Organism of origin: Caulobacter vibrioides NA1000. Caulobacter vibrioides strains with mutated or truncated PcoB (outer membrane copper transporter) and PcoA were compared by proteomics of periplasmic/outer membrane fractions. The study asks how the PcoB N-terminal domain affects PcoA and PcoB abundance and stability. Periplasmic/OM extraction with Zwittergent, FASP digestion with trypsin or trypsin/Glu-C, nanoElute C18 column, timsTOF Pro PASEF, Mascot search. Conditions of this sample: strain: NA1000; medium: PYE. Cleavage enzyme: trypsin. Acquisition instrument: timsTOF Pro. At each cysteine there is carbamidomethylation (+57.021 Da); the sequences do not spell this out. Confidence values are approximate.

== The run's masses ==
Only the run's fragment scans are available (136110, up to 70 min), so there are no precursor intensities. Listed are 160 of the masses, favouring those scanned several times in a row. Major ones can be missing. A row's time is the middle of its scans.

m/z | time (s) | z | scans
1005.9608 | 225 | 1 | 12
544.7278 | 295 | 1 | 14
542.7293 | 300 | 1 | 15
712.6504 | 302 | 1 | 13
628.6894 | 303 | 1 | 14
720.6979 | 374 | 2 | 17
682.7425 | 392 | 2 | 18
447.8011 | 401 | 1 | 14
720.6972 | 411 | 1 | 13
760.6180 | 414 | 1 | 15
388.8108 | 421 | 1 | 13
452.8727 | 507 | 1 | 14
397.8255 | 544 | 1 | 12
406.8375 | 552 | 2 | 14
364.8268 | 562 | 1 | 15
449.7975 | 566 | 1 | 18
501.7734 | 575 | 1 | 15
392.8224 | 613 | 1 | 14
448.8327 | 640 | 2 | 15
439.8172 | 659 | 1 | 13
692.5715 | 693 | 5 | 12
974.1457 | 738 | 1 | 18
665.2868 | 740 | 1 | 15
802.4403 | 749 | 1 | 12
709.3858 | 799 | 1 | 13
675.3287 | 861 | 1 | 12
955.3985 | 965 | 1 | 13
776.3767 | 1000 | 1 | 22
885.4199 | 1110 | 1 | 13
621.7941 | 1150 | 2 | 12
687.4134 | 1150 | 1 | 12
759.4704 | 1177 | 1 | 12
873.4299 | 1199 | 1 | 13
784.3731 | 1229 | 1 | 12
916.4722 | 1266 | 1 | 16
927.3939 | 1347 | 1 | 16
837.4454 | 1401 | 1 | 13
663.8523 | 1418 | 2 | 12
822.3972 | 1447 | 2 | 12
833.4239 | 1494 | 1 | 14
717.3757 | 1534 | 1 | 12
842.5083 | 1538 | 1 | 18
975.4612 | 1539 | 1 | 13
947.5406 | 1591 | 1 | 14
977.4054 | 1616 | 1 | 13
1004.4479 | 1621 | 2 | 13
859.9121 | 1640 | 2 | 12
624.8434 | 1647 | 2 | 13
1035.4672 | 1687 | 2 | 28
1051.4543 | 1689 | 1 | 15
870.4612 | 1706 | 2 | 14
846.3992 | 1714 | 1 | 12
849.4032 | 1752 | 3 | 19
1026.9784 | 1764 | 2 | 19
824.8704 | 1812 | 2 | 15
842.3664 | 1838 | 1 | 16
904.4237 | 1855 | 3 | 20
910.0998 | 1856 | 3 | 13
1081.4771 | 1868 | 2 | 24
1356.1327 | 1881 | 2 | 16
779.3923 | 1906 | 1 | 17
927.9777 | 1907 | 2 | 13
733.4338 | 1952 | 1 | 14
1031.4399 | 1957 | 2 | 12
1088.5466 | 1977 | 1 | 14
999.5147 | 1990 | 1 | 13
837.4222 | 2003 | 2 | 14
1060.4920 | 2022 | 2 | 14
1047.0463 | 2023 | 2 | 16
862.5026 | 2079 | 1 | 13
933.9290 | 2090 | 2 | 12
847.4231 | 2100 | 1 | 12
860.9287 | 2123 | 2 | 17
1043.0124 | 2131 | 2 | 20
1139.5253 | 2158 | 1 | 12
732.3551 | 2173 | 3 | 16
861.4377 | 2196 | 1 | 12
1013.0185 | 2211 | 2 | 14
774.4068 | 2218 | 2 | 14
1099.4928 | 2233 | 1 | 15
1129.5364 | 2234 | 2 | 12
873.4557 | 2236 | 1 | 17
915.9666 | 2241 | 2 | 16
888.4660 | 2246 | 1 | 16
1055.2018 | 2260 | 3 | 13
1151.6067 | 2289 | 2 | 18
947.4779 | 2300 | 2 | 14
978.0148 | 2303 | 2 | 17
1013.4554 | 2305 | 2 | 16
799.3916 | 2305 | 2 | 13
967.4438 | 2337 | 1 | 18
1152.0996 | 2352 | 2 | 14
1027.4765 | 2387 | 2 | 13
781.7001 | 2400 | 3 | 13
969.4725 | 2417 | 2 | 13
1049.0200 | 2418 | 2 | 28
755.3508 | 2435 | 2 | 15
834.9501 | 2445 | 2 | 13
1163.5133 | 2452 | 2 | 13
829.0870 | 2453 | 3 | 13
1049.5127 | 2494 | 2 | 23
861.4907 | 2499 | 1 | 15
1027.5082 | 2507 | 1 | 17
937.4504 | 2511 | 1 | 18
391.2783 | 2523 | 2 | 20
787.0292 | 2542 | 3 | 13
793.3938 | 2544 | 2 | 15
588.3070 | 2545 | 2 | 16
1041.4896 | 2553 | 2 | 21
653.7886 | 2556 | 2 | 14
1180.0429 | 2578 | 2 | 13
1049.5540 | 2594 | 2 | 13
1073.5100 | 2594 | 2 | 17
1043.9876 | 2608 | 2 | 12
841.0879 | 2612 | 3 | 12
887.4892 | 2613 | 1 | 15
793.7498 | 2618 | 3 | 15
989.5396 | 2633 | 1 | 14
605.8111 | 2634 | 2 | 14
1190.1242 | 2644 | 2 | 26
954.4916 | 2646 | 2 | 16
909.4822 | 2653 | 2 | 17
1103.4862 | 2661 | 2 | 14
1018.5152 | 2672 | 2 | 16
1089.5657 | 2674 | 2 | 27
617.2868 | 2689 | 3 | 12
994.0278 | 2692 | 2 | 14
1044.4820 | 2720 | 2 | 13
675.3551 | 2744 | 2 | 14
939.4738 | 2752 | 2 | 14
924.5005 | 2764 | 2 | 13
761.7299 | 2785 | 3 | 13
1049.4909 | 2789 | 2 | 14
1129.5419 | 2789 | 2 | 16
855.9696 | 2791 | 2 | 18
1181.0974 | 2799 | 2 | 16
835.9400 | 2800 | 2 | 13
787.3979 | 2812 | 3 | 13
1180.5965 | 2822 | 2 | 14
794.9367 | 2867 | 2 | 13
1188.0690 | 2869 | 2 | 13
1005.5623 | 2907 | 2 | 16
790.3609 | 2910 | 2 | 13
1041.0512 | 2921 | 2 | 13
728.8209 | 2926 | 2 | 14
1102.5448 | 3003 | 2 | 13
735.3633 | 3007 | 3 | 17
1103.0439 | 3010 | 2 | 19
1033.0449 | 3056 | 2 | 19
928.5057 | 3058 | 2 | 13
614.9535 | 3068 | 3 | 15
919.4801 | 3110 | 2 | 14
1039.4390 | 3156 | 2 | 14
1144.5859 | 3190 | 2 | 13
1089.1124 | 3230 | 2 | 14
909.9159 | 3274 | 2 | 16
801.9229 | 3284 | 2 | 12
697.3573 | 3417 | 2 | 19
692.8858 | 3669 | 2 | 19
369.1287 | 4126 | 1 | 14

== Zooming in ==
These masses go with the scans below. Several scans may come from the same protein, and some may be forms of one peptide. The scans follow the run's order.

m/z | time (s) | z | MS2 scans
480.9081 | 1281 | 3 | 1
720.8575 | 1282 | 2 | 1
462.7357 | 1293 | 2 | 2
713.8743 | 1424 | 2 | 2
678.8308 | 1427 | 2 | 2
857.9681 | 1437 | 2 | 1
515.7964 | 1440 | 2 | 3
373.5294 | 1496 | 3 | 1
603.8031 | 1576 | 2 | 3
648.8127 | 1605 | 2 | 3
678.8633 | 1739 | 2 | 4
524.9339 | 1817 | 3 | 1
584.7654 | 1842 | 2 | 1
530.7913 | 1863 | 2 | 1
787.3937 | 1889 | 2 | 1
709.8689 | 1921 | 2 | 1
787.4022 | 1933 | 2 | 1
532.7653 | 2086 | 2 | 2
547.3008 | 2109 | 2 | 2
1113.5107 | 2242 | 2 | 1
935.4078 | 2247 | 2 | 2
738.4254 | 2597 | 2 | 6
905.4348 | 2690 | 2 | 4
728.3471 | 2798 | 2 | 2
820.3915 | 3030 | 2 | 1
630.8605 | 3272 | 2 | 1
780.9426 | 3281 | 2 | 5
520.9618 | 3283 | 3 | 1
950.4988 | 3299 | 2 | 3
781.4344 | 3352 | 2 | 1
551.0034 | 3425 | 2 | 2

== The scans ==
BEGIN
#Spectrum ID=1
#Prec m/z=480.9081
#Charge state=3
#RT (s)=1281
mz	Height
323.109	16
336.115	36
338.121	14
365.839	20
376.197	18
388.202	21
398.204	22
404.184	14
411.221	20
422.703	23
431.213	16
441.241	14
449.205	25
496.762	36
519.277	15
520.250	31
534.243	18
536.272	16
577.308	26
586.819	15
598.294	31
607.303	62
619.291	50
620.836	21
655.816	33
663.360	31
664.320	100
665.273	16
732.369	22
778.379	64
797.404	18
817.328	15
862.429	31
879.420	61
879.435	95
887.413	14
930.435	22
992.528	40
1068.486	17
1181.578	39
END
Top hit: LDGYITDKHHLE (prob. 0.99)
Interpreted peaks: 398.204 (y3) | 663.360 (y5) | 778.379 (y6) | 879.435 (y7) | 992.528 (y8) | 496.762 (y8^2) | 664.320 (y11^2) | 449.205 (b4) | 431.213 (y7-18^2) | 598.294 (y10-17^2)

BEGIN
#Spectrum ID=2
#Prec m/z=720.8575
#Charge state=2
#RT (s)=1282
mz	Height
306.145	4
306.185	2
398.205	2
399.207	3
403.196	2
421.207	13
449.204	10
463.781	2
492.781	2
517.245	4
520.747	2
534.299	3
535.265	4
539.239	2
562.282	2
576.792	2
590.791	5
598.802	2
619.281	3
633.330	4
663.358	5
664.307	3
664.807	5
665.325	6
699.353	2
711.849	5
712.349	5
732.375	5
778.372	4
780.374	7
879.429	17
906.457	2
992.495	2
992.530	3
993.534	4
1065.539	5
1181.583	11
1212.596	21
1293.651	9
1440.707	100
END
The same neutral mass as scan 1, at another charge and at about the same time. Shared peaks include that scan's b4, y3, y5, y7, y8 and y11^2.
Top hit: LDGYITDKHHLE (prob. 0.99)
Interpreted peaks: 398.205 (y3) | 535.265 (y4) | 663.358 (y5) | 879.429 (y7) | 992.530 (y8) | 1212.596 (y10) | 664.307 (y11^2) | 449.204 (b4) | 562.282 (b5) | 778.372 (b7) | 906.457 (b8) | 590.791 (b10^2) | 1293.651 (b11) | 517.245 (y4-18) | 421.207 (a4) | 711.849 (p-18^2) | 712.349 (p-17^2) | 1440.707 (p) | 664.807 (y11^2 isotope)

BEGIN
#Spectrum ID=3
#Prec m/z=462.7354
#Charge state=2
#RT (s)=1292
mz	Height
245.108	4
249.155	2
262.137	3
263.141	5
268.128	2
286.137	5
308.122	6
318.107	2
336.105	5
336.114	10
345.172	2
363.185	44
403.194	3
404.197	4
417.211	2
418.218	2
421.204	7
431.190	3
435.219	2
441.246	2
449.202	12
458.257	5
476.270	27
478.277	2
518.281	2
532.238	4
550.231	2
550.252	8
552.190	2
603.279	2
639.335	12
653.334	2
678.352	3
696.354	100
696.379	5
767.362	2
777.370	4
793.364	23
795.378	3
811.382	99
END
Relative to scan 2, the neutral mass is about 516.24 Da lighter. The peaks in common include scan 2's b4. Moved by the same mass: that scan's y7 to 363.185 (y3 here), y10 to 696.354 (y6 here).
Top hit: LDGYITDK (prob. 0.99)
Interpreted peaks: 262.137 (y2) | 363.185 (y3) | 476.270 (y4) | 639.335 (y5) | 696.354 (y6) | 811.382 (y7) | 286.137 (b3) | 449.202 (b4) | 345.172 (y3-18) | 458.257 (y4-18) | 678.352 (y6-18) | 793.364 (y7-18) | 268.128 (b3-18) | 431.190 (b4-18) | 421.204 (a4)

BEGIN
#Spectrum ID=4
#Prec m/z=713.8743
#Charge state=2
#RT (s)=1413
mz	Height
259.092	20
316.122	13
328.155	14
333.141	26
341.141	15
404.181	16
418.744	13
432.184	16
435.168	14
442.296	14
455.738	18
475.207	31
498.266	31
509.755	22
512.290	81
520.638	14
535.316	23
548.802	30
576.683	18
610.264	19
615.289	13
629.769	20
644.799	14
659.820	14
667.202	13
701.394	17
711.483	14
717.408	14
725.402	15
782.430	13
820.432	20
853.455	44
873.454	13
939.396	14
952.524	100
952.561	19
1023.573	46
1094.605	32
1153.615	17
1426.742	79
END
Top hit: RAGAAGALGGAVAAGQE (prob. 0.90)
Interpreted peaks: 333.141 (y3) | 404.181 (y4) | 475.207 (y5) | 725.402 (b9) | 782.430 (b10) | 853.455 (b11) | 952.524 (b12) | 1023.573 (b13) | 512.290 (b13^2) | 1094.605 (b14) | 259.092 (y2-17) | 1426.742 (p)

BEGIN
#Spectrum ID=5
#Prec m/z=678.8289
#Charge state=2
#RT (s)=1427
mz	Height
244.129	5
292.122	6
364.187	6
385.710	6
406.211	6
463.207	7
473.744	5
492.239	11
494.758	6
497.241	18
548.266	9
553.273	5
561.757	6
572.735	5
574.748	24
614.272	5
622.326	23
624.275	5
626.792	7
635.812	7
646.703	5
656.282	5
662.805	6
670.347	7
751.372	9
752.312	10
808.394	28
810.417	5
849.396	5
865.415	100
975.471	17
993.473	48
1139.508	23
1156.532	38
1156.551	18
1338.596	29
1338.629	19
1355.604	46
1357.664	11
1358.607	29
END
Top hit: SLYQGGENYVAR (prob. 0.99)
Interpreted peaks: 622.326 (y5) | 751.372 (y6) | 808.394 (y7) | 865.415 (y8) | 993.473 (y9) | 497.241 (y9^2) | 1156.532 (y10) | 364.187 (b3) | 492.239 (b4) | 975.471 (y9-18) | 1139.508 (y10-17)

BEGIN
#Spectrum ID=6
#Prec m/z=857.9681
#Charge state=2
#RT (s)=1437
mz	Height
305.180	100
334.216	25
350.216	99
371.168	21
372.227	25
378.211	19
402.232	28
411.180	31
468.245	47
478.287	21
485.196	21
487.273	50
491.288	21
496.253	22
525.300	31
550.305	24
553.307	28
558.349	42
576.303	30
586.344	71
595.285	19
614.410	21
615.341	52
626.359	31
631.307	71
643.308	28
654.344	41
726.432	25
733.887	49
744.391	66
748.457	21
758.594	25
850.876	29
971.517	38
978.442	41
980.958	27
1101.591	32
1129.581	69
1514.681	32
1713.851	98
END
Top hit: HLVHVSAIGADVNSPAK (prob. 0.90)
Interpreted peaks: 402.232 (y4) | 615.341 (y6) | 971.517 (y10) | 1129.581 (y12) | 350.216 (b3) | 487.273 (b4) | 586.344 (b5) | 558.349 (a5)

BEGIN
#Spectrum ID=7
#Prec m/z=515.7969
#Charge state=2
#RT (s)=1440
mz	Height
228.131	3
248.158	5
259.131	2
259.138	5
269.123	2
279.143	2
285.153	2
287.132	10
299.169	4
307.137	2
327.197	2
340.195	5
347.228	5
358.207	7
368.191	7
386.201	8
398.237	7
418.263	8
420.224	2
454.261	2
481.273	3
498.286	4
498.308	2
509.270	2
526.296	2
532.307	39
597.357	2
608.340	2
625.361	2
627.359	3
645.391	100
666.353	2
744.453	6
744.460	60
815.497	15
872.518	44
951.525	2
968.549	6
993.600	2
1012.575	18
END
Top hit: GTGAVINAVTK (prob. 0.99)
Interpreted peaks: 248.158 (y2) | 347.228 (y3) | 418.263 (y4) | 532.307 (y5) | 645.391 (y6) | 744.460 (y7) | 815.497 (y8) | 872.518 (y9) | 287.132 (b4) | 386.201 (b5) | 269.123 (b4-18) | 368.191 (b5-18) | 481.273 (b6-18) | 666.353 (b8-18) | 259.138 (a4) | 358.207 (a5) | 228.131 (int. IN) | 285.153 (int. NAV) | 299.169 (int. INA) | 398.237 (int. AVIN)

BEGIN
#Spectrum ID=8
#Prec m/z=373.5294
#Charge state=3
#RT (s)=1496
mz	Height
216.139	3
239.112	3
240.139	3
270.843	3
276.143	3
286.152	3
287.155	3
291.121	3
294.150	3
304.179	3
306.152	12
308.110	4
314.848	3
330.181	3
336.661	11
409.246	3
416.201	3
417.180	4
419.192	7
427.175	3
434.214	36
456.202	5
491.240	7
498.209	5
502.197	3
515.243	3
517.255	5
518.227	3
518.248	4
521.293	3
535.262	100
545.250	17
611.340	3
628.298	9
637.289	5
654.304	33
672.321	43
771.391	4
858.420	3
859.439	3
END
Top hit: FLSVHTMGAR (prob. 0.99)
Interpreted peaks: 434.214 (y4) | 535.262 (y5) | 672.321 (y6) | 336.661 (y6^2) | 771.391 (y7) | 858.420 (y8) | 286.152 (y3-17) | 517.255 (y5-18) | 654.304 (y6-18) | 330.181 (b3-18) | 239.112 (int. HT) | 427.175 (int. HTMG)

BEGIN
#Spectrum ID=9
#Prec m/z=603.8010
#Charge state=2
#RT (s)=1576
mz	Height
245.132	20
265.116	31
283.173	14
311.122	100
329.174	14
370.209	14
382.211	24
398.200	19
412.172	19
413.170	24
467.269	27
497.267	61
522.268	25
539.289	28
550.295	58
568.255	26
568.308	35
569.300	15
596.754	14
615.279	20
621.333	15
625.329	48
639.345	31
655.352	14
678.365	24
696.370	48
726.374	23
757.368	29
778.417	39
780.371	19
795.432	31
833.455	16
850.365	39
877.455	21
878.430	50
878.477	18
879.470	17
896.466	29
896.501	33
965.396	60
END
Top hit: AVASPAAAGVTYE (prob. 0.99)
Interpreted peaks: 311.122 (y2) | 412.172 (y3) | 568.255 (y5) | 878.430 (y9) | 497.267 (b6) | 568.308 (b7) | 639.345 (b8) | 696.370 (b9) | 795.432 (b10) | 896.466 (b11) | 550.295 (b7-18) | 621.333 (b8-18) | 678.365 (b9-18) | 878.477 (b11-18) | 265.116 (int. TY)

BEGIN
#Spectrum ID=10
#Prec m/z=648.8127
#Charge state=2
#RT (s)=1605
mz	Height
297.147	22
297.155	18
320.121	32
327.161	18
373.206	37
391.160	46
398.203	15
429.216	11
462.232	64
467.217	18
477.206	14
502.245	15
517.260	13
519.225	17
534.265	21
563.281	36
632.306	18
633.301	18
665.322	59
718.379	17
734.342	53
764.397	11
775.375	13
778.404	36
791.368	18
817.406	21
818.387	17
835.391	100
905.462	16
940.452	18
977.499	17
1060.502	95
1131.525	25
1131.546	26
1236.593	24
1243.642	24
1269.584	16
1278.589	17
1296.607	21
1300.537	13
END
Top hit: KGGQYAETPAGAF (prob. 0.99)
Interpreted peaks: 462.232 (y5) | 563.281 (y6) | 534.265 (b5) | 734.342 (b7) | 835.391 (b8) | 502.245 (b10^2) | 1060.502 (b11) | 1131.546 (b12) | 297.155 (int. PAGA)

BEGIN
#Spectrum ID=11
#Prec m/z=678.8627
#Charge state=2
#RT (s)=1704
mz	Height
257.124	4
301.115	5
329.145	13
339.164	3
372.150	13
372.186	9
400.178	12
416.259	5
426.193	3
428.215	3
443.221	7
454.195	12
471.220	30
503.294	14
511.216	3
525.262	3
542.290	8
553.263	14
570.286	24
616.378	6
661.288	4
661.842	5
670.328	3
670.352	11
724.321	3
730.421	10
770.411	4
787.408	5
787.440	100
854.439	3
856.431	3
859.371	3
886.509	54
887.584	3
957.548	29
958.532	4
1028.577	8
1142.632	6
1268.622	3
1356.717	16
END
Top hit: VDNAAVGNLSGIAR (prob. 0.99)
Interpreted peaks: 416.259 (y4) | 503.294 (y5) | 616.378 (y6) | 730.421 (y7) | 787.440 (y8) | 886.509 (y9) | 957.548 (y10) | 1028.577 (y11) | 1142.632 (y12) | 329.145 (b3) | 400.178 (b4) | 471.220 (b5) | 570.286 (b6) | 854.439 (b9) | 770.411 (y8-17) | 454.195 (b5-17) | 553.263 (b6-17) | 724.321 (b8-17) | 372.186 (a4) | 443.221 (a5) | 542.290 (a6) | 670.352 (p-17^2) | 1356.717 (p) | 257.124 (int. NAA) | 301.115 (int. DNA) | 372.150 (int. DNAA)

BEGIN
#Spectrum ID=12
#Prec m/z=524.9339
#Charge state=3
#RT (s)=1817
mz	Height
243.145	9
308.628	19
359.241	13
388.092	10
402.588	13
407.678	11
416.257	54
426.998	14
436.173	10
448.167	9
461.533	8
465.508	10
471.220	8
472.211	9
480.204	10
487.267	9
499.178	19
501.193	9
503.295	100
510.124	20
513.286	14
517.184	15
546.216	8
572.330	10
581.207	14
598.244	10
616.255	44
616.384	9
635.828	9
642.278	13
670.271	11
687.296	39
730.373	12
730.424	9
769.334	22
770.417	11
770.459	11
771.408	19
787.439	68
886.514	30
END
Relative to scan 11, the neutral mass is about 216.07 Da heavier. The peaks in common include that scan's y4, y5, y6, y7, y8 and y9. Moved by the same mass: scan 11's b4 to 616.255 (b6 here), b5 to 687.296 (b7 here).
Top hit: SEVDNAAVGNLSGIAR (prob. 0.99)
Interpreted peaks: 359.241 (y3) | 416.257 (y4) | 503.295 (y5) | 616.384 (y6) | 730.424 (y7) | 787.439 (y8) | 886.514 (y9) | 616.255 (b6) | 687.296 (b7) | 243.145 (y5-18^2) | 770.417 (y8-17) | 598.244 (b6-18) | 670.271 (b7-17) | 769.334 (b8-17)

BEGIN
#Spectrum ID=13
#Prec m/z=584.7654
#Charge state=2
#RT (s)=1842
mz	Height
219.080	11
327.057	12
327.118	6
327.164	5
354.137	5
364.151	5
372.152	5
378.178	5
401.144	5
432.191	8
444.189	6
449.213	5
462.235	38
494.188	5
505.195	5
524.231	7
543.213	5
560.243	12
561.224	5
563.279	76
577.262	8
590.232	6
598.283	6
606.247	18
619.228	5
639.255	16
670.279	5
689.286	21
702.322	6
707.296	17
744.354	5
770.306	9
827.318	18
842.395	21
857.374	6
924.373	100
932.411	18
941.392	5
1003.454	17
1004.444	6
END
Relative to scan 10, the neutral mass is about 128.09 Da lighter. Shared peaks include scan 10's y5 and y6. Moved by the same mass: scan 10's b7 to 606.247 (b6 here), b8 to 707.296 (b7 here), b11 to 932.411 (b10 here), b12 to 1003.454 (b11 here).
Top hit: GGQYAETPAGAF (prob. 0.90)
Interpreted peaks: 462.235 (y5) | 563.279 (y6) | 606.247 (b6) | 707.296 (b7) | 932.411 (b10) | 1003.454 (b11) | 689.286 (b7-18) | 857.374 (b9-18) | 327.164 (int. TPAG) | 364.151 (int. YAE)

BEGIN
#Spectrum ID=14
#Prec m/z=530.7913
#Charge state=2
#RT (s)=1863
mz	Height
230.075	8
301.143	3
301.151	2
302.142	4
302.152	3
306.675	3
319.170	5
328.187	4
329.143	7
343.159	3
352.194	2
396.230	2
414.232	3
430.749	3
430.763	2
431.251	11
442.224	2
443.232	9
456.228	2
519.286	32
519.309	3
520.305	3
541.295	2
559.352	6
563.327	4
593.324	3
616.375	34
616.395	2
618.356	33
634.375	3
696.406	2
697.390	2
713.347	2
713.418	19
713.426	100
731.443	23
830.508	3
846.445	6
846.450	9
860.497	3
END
Top hit: EAFPGATIVR (prob. 0.80) / anything else (prob. 0.20)
Interpreted peaks: 559.352 (y5) | 616.375 (y6) | 713.426 (y7) | 860.497 (y8) | 430.749 (y8^2) | 696.406 (y7-17)

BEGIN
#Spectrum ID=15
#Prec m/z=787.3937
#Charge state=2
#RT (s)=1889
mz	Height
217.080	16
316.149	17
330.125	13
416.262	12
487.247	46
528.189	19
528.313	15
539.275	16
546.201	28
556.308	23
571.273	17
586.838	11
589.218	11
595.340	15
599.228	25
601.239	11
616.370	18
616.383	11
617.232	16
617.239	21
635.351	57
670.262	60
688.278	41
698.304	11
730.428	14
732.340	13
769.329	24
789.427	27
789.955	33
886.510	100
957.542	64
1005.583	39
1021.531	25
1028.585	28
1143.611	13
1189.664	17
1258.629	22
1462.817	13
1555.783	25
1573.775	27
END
Against scan 12, the neutral mass is about 0.99 Da heavier. Recurring here: scan 12's y4, y6, y7 and y9. Moved by the same mass: that scan's b6 to 617.239, b7 to 688.278.
Top hit: SEVDN[+0.9840]AAVGNLSGIAR (prob. 0.99)
Interpreted peaks: 416.262 (y4) | 616.383 (y6) | 730.428 (y7) | 886.510 (y9) | 957.542 (y10) | 1028.585 (y11) | 1143.611 (y12) | 1258.629 (y13) | 217.080 (b2) | 316.149 (b3) | 546.201 (b5) | 617.239 (b6) | 688.278 (b7) | 528.189 (b5-18) | 599.228 (b6-18) | 670.262 (b7-18) | 769.329 (b8-18) | 1573.775 (p)

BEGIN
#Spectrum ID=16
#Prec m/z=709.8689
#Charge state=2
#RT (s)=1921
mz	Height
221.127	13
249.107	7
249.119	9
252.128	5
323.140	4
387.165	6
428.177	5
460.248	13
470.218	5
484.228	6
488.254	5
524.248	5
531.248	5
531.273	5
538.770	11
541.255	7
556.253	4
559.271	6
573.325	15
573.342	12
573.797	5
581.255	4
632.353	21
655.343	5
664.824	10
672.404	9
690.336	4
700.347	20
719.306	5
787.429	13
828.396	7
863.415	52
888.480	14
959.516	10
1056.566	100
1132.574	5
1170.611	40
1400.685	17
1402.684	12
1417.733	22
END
Top hit: TFNPATDVISPTR (prob. 0.99)
Interpreted peaks: 460.248 (y4) | 573.342 (y5) | 672.404 (y6) | 787.429 (y7) | 888.480 (y8) | 959.516 (y9) | 1056.566 (y10) | 1170.611 (y11) | 249.119 (b2) | 531.248 (b5) | 828.396 (b8-18) | 221.127 (a2)

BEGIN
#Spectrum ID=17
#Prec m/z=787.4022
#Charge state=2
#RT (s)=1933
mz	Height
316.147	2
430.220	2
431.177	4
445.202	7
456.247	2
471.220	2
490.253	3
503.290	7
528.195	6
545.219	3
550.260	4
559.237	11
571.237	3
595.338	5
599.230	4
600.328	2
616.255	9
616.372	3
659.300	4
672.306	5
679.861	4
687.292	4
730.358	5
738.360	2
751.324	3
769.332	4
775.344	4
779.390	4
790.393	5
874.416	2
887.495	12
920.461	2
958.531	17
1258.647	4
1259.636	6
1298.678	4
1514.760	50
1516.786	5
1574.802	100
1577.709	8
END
Same precursor as scan 15. A modification may sit on another residue here, which would move the fragments between the two sites. Shared peaks include scan 15's b3, y6 and y13.
Top hit: SEVDNAAVGN[+0.9840]LSGIAR (prob. 0.80) / anything else (prob. 0.20)
Interpreted peaks: 503.290 (y5) | 616.372 (y6) | 887.495 (y9) | 958.531 (y10) | 1258.647 (y13) | 316.147 (b3) | 431.177 (b4) | 545.219 (b5) | 616.255 (b6) | 687.292 (b7) | 528.195 (b5-17) | 599.230 (b6-17) | 769.332 (b8-17) | 659.300 (a7)

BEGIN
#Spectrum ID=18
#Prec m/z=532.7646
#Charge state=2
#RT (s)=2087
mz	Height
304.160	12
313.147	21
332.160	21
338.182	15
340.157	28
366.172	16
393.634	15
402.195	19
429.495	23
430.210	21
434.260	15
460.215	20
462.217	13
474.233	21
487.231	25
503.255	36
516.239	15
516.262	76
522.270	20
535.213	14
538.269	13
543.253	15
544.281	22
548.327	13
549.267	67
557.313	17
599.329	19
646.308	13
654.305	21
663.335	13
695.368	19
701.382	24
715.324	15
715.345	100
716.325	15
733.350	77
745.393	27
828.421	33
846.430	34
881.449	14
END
Top hit: TAAGTFPSIAE (prob. 0.98)
Interpreted peaks: 516.262 (y5) | 663.335 (y6) | 402.195 (b5) | 549.267 (b6) | 646.308 (b7) | 733.350 (b8) | 846.430 (b9) | 715.345 (b8-18) | 828.421 (b9-18) | 332.160 (int. FPS)

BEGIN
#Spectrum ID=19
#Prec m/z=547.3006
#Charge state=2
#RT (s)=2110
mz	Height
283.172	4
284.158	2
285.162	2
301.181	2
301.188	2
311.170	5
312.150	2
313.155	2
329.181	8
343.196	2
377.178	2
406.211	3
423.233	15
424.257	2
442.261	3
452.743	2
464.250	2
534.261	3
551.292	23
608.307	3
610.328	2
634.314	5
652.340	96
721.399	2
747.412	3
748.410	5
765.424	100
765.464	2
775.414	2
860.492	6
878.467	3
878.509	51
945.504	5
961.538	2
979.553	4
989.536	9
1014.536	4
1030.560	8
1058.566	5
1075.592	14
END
Top hit: NTLLTQFTR (prob. 0.99)
Interpreted peaks: 423.233 (y3) | 551.292 (y4) | 652.340 (y5) | 765.424 (y6) | 878.509 (y7) | 979.553 (y8) | 329.181 (b3) | 442.261 (b4) | 406.211 (y3-17) | 534.261 (y4-17) | 747.412 (y6-18) | 860.492 (y7-18) | 961.538 (y8-18) | 311.170 (b3-18) | 312.150 (b3-17) | 424.257 (b4-18) | 301.188 (a3) | 343.196 (int. LTQ) | 377.178 (int. TQF)

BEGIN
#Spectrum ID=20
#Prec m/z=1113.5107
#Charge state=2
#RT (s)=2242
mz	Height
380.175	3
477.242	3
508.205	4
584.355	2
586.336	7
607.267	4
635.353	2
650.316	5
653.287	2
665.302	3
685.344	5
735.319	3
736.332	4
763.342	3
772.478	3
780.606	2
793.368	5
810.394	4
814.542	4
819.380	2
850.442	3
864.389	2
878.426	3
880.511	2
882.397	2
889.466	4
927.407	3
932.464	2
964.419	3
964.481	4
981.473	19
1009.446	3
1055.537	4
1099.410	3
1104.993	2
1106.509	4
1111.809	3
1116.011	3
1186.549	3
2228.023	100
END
Top hit: SGSNDFTFALHGNYEPNSLR (prob. 0.60) / anything else (prob. 0.40)
Interpreted peaks: 586.336 (y5) | 878.426 (y7) | 1186.549 (y10) | 650.316 (y11^2) | 1104.993 (p-17^2)

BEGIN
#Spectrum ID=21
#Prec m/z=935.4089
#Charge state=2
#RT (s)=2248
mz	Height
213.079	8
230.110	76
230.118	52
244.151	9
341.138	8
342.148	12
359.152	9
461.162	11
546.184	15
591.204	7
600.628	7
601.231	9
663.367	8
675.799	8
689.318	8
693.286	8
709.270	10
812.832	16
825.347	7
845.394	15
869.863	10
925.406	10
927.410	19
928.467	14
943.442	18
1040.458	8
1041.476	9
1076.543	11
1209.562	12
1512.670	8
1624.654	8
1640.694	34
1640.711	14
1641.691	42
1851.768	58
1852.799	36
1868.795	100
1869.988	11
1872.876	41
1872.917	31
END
Top hit: SGSNDFTFALHGNYEPN (prob. 0.75) / anything else (prob. 0.25)
Interpreted peaks: 230.110 (y2) | 359.152 (y3) | 693.286 (y6) | 943.442 (y8) | 461.162 (b5) | 709.270 (b7) | 1040.458 (b10) | 1640.694 (b15) | 341.138 (y3-18) | 925.406 (y8-18) | 591.204 (b6-17) | 1641.691 (b15 isotope)

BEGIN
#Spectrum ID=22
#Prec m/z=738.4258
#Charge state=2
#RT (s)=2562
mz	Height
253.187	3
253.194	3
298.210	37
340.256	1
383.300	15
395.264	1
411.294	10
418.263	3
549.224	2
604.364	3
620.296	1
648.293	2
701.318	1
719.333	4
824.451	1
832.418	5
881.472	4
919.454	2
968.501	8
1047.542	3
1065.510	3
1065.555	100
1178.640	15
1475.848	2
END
Top hit: IALIPSGGYSVAISK (prob. 0.99)
Interpreted peaks: 418.263 (y4) | 604.364 (y6) | 824.451 (y8) | 881.472 (y9) | 968.501 (y10) | 1065.555 (y11) | 1178.640 (y12) | 298.210 (b3) | 411.294 (b4) | 1047.542 (y11-18) | 383.300 (a4) | 1475.848 (p) | 395.264 (int. ALIP)

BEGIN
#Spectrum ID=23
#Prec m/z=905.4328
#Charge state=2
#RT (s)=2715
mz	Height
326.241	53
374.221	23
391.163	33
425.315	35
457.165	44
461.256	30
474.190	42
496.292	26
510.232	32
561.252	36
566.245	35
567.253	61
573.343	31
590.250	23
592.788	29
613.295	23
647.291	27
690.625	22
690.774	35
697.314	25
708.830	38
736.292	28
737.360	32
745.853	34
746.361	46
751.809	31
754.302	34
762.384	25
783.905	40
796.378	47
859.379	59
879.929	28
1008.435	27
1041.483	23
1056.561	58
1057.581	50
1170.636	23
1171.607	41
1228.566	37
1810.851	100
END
Top hit: DQFTFN[+0.9840]PATDVISPTR (prob. 0.70) / anything else (prob. 0.30)
Interpreted peaks: 573.343 (y5) | 1056.561 (y10) | 1171.607 (y11) | 783.905 (y14^2) | 391.163 (b3) | 754.302 (b6) | 474.190 (b4-18) | 736.292 (b6-18)

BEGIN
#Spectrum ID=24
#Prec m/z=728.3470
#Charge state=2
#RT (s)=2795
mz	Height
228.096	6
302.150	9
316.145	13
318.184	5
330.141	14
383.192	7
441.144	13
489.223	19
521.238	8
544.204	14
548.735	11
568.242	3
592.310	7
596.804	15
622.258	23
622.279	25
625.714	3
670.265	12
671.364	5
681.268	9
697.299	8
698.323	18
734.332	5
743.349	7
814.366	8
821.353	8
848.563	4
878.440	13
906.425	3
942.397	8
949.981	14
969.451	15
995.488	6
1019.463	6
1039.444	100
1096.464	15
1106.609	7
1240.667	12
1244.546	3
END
Top hit: IVFGPEDDFFNR (prob. 0.90)
Interpreted peaks: 698.323 (y5) | 942.397 (y7) | 1039.444 (y8) | 1096.464 (y9) | 548.735 (y9^2) | 622.279 (y10^2) | 302.150 (int. FGP)

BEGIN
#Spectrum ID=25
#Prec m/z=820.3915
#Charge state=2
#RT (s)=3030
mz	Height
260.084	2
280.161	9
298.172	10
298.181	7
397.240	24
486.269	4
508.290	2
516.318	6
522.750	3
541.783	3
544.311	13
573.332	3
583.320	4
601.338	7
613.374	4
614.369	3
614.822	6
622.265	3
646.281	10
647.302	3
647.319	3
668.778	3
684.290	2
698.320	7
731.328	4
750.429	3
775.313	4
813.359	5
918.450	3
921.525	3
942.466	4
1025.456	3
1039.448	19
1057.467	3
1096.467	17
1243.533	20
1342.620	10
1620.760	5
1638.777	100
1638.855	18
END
Against scan 24, this peptide measures about 184.09 Da heavier. The peaks in common include that scan's y5, y8, y9 and y10^2.
Top hit: PSIVFGPEDDFFNR (prob. 0.99)
Interpreted peaks: 698.320 (y5) | 813.359 (y6) | 1039.448 (y8) | 1096.467 (y9) | 1243.533 (y10) | 622.265 (y10^2) | 1342.620 (y11) | 298.172 (b3) | 397.240 (b4) | 544.311 (b5) | 601.338 (b6) | 942.466 (b9) | 1057.467 (b10) | 280.161 (b3-18) | 583.320 (b6-18) | 516.318 (a5)

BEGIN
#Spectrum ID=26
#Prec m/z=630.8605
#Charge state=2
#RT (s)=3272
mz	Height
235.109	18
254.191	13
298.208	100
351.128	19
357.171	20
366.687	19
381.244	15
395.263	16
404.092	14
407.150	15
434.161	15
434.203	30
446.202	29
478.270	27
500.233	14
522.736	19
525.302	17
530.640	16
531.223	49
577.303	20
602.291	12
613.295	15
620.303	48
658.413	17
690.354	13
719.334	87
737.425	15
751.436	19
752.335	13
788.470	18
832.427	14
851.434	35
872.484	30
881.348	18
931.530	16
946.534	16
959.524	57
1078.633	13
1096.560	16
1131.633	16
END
Top hit: IALIPSGGYSVAI (prob. 0.35) / anything else (prob. 0.65)
Interpreted peaks: 298.208 (b3) | 872.484 (b9) | 959.524 (b10) | 832.427 (y9-18) | 931.530 (a10) | 395.263 (int. ALIP)

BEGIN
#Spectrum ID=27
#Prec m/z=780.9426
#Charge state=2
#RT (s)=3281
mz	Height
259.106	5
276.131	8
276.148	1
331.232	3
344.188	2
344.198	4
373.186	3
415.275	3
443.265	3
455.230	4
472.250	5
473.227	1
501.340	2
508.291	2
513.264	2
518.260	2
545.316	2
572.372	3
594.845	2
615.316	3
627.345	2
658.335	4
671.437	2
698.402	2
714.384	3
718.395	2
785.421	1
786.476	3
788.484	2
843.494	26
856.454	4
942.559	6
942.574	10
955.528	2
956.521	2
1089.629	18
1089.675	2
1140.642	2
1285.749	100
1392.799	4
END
Top hit: FQPVFVGDVAAVIAK (prob. 0.99)
Interpreted peaks: 331.232 (y3) | 501.340 (y5) | 572.372 (y6) | 671.437 (y7) | 786.476 (y8) | 843.494 (y9) | 942.559 (y10) | 1089.629 (y11) | 545.316 (y11^2) | 594.845 (y12^2) | 1285.749 (y13) | 276.131 (b2) | 373.186 (b3) | 472.250 (b4) | 718.395 (b6) | 698.402 (y14-18^2) | 259.106 (b2-17) | 455.230 (b4-17) | 344.198 (int. PVF) | 443.265 (int. PVFV) | 615.316 (int. PVFVGD)

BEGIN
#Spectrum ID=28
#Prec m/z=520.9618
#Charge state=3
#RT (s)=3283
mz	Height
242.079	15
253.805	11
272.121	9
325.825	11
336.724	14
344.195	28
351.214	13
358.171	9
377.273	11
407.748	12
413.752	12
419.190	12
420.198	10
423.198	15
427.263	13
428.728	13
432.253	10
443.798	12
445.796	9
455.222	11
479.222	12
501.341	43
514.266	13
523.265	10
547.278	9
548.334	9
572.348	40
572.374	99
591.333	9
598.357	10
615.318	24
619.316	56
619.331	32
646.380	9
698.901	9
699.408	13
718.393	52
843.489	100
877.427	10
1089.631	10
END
Same neutral mass as scan 27, in a different charge state and at about the same time. The peaks in common include scan 27's b6, y5, y6, y9 and y11.
Top hit: FQPVFVGDVAAVIAK (prob. 0.90)
Interpreted peaks: 501.341 (y5) | 572.374 (y6) | 843.489 (y9) | 1089.631 (y11) | 619.316 (b5) | 718.393 (b6) | 698.901 (y14-17^2) | 455.222 (b4-17) | 272.121 (int. VGD) | 344.195 (int. PVF) | 419.190 (int. FVGD) | 699.408 (y14-17^2 isotope)

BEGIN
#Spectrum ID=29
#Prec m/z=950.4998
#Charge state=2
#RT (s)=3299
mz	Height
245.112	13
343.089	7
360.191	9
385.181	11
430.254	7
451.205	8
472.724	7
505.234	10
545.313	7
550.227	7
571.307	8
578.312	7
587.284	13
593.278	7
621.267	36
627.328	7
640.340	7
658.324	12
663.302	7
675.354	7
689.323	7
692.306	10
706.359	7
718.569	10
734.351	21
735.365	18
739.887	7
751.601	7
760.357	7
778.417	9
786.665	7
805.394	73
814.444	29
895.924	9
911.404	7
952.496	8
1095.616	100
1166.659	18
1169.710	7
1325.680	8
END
Top hit: FAQ[+0.9840]MAALAPALPLVGGDTR (prob. 0.75) / anything else (prob. 0.25)
Interpreted peaks: 505.234 (y5) | 814.444 (y8) | 1095.616 (y11) | 1166.659 (y12) | 550.227 (b5) | 621.267 (b6) | 734.351 (b7) | 805.394 (b8) | 587.284 (y6-17) | 593.278 (a6) | 706.359 (a7)

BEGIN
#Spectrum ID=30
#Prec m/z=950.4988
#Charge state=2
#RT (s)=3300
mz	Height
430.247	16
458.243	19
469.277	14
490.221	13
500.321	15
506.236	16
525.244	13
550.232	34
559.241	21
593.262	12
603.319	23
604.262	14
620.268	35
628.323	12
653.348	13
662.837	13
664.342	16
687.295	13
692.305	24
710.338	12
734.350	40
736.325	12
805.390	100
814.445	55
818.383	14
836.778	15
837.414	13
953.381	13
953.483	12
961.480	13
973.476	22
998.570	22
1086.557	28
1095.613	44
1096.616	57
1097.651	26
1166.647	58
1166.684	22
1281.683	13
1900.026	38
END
Top hit: FAQ[+0.9840]MAALAPALPLVGGDTR (prob. 0.85) / anything else (prob. 0.15)
Interpreted peaks: 814.445 (y8) | 998.570 (y10) | 1095.613 (y11) | 1166.647 (y12) | 550.232 (b5) | 734.350 (b7) | 805.390 (b8) | 973.476 (b10) | 1086.557 (b11) | 1096.616 (y11 isotope)

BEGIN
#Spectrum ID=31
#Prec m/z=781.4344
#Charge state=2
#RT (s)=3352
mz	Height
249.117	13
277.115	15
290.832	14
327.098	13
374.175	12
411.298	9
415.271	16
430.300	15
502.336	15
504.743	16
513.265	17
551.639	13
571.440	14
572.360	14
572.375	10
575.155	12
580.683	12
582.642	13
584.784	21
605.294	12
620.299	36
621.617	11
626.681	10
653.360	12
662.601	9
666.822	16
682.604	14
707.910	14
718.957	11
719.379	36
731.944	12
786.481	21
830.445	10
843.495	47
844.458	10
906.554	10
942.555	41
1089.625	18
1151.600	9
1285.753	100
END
Against scan 27, the neutral mass is about 0.98 Da heavier. Recurring here: scan 27's y6, y8, y9, y10, y11 and y13. Shifted by that mass: scan 27's b2 to 277.115, b3 to 374.175, b6 to 719.379.
Top hit: FQ[+0.9840]PVFVGDVAAVIAK (prob. 0.98)
Interpreted peaks: 430.300 (y4) | 572.375 (y6) | 786.481 (y8) | 843.495 (y9) | 942.555 (y10) | 1089.625 (y11) | 1285.753 (y13) | 707.910 (y14^2) | 277.115 (b2) | 374.175 (b3) | 620.299 (b5) | 719.379 (b6)

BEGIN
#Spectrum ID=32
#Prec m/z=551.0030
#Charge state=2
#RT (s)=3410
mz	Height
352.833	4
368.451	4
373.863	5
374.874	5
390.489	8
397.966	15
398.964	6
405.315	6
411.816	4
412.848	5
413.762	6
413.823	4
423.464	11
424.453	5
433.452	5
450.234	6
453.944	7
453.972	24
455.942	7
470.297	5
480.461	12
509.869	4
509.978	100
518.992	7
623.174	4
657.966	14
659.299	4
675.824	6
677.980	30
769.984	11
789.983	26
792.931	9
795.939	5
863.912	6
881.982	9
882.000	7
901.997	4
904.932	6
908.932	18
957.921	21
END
Top hit: unknown

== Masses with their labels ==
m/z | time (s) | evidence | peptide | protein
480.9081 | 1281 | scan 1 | LDGYITDKHHLE | OAR protein (A0A0H3C6X0)
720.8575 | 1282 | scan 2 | LDGYITDKHHLE | OAR protein (A0A0H3C6X0)
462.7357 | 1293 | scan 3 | LDGYITDK | OAR protein (A0A0H3C6X0)
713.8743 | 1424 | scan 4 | RAGAAGALGGAVAAGQE | OAR protein (A0A0H3C6X0)
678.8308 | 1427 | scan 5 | SLYQGGENYVAR | OAR protein (A0A0H3C6X0)
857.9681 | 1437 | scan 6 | HLVHVSAIGADVNSPAK | NADH-ubiquinone oxidoreductase subunit (A0A0H3CCA7)
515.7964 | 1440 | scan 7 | GTGAVINAVTK | OAR protein (A0A0H3C6X0)
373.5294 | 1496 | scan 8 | FLSVHTMGAR | NADH-ubiquinone oxidoreductase subunit (A0A0H3CCA7)
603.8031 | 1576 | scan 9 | AVASPAAAGVTYE | NADH-ubiquinone oxidoreductase subunit (A0A0H3CCA7)
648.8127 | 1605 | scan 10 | KGGQYAETPAGAF | NADH-ubiquinone oxidoreductase subunit (A0A0H3CCA7)
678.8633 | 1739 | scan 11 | VDNAAVGNLSGIAR | OAR protein (A0A0H3C6X0)
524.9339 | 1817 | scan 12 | SEVDNAAVGNLSGIAR | OAR protein (A0A0H3C6X0)
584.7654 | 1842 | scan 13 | GGQYAETPAGAF | NADH-ubiquinone oxidoreductase subunit (A0A0H3CCA7)
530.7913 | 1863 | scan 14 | EAFPGATIVR (uncertain) | NADH-ubiquinone oxidoreductase subunit (A0A0H3CCA7), if the peptide is right
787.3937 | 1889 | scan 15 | SEVDN[+0.9840]AAVGNLSGIAR | OAR protein (A0A0H3C6X0)
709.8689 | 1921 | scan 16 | TFNPATDVISPTR | OAR protein (A0A0H3C6X0)
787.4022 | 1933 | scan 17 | SEVDNAAVGN[+0.9840]LSGIAR (uncertain) | OAR protein (A0A0H3C6X0), if the peptide is right
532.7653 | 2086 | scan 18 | TAAGTFPSIAE | OAR protein (A0A0H3C6X0)
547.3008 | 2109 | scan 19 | NTLLTQFTR | OAR protein (A0A0H3C6X0)
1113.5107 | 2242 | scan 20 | SGSNDFTFALHGNYEPNSLR (uncertain) | OAR protein (A0A0H3C6X0), if the peptide is right
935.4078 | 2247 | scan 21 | SGSNDFTFALHGNYEPN (uncertain) | OAR protein (A0A0H3C6X0), if the peptide is right
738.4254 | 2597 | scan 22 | IALIPSGGYSVAISK | OAR protein (A0A0H3C6X0)
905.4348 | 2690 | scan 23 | DQFTFN[+0.9840]PATDVISPTR (uncertain) | OAR protein (A0A0H3C6X0), if the peptide is right
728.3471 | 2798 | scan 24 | IVFGPEDDFFNR | NADH-ubiquinone oxidoreductase subunit (A0A0H3CCA7)
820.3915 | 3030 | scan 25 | PSIVFGPEDDFFNR | NADH-ubiquinone oxidoreductase subunit (A0A0H3CCA7)
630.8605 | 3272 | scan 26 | IALIPSGGYSVAI (only a guess) | OAR protein (A0A0H3C6X0), if the peptide is right
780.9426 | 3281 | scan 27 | FQPVFVGDVAAVIAK | NADH-ubiquinone oxidoreductase subunit (A0A0H3CCA7)
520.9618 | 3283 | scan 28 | FQPVFVGDVAAVIAK | NADH-ubiquinone oxidoreductase subunit (A0A0H3CCA7)
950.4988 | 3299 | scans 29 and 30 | FAQ[+0.9840]MAALAPALPLVGGDTR | NADH-ubiquinone oxidoreductase subunit (A0A0H3CCA7)
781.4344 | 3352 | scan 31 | FQ[+0.9840]PVFVGDVAAVIAK | NADH-ubiquinone oxidoreductase subunit (A0A0H3CCA7)
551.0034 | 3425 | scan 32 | unknown | -

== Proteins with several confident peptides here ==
- Scans 1, 2, 3, 4, 5, 7, 11, 12, 15, 16, 18, 19 and 22: 11 peptides of OAR protein (CCNA_00974, A0A0H3C6X0). These scans cover residues 91-105, 256-266, 356-367, 383-395, 400-411, 429-444, 461-471, 499-507 and 518-534 of its 1055 residues. Scans 17, 20, 21, 23 and 26 may belong here too.
- Scans 6, 8, 9, 10, 13, 24, 25, 27, 28, 30 and 31: 9 peptides of NADH-ubiquinone oxidoreductase subunit (CCNA_03718, A0A0H3CCA7). These scans cover residues 89-98, 111-127, 151-211 and 307-319 of its 319 residues. Scans 14 and 29 may belong here too.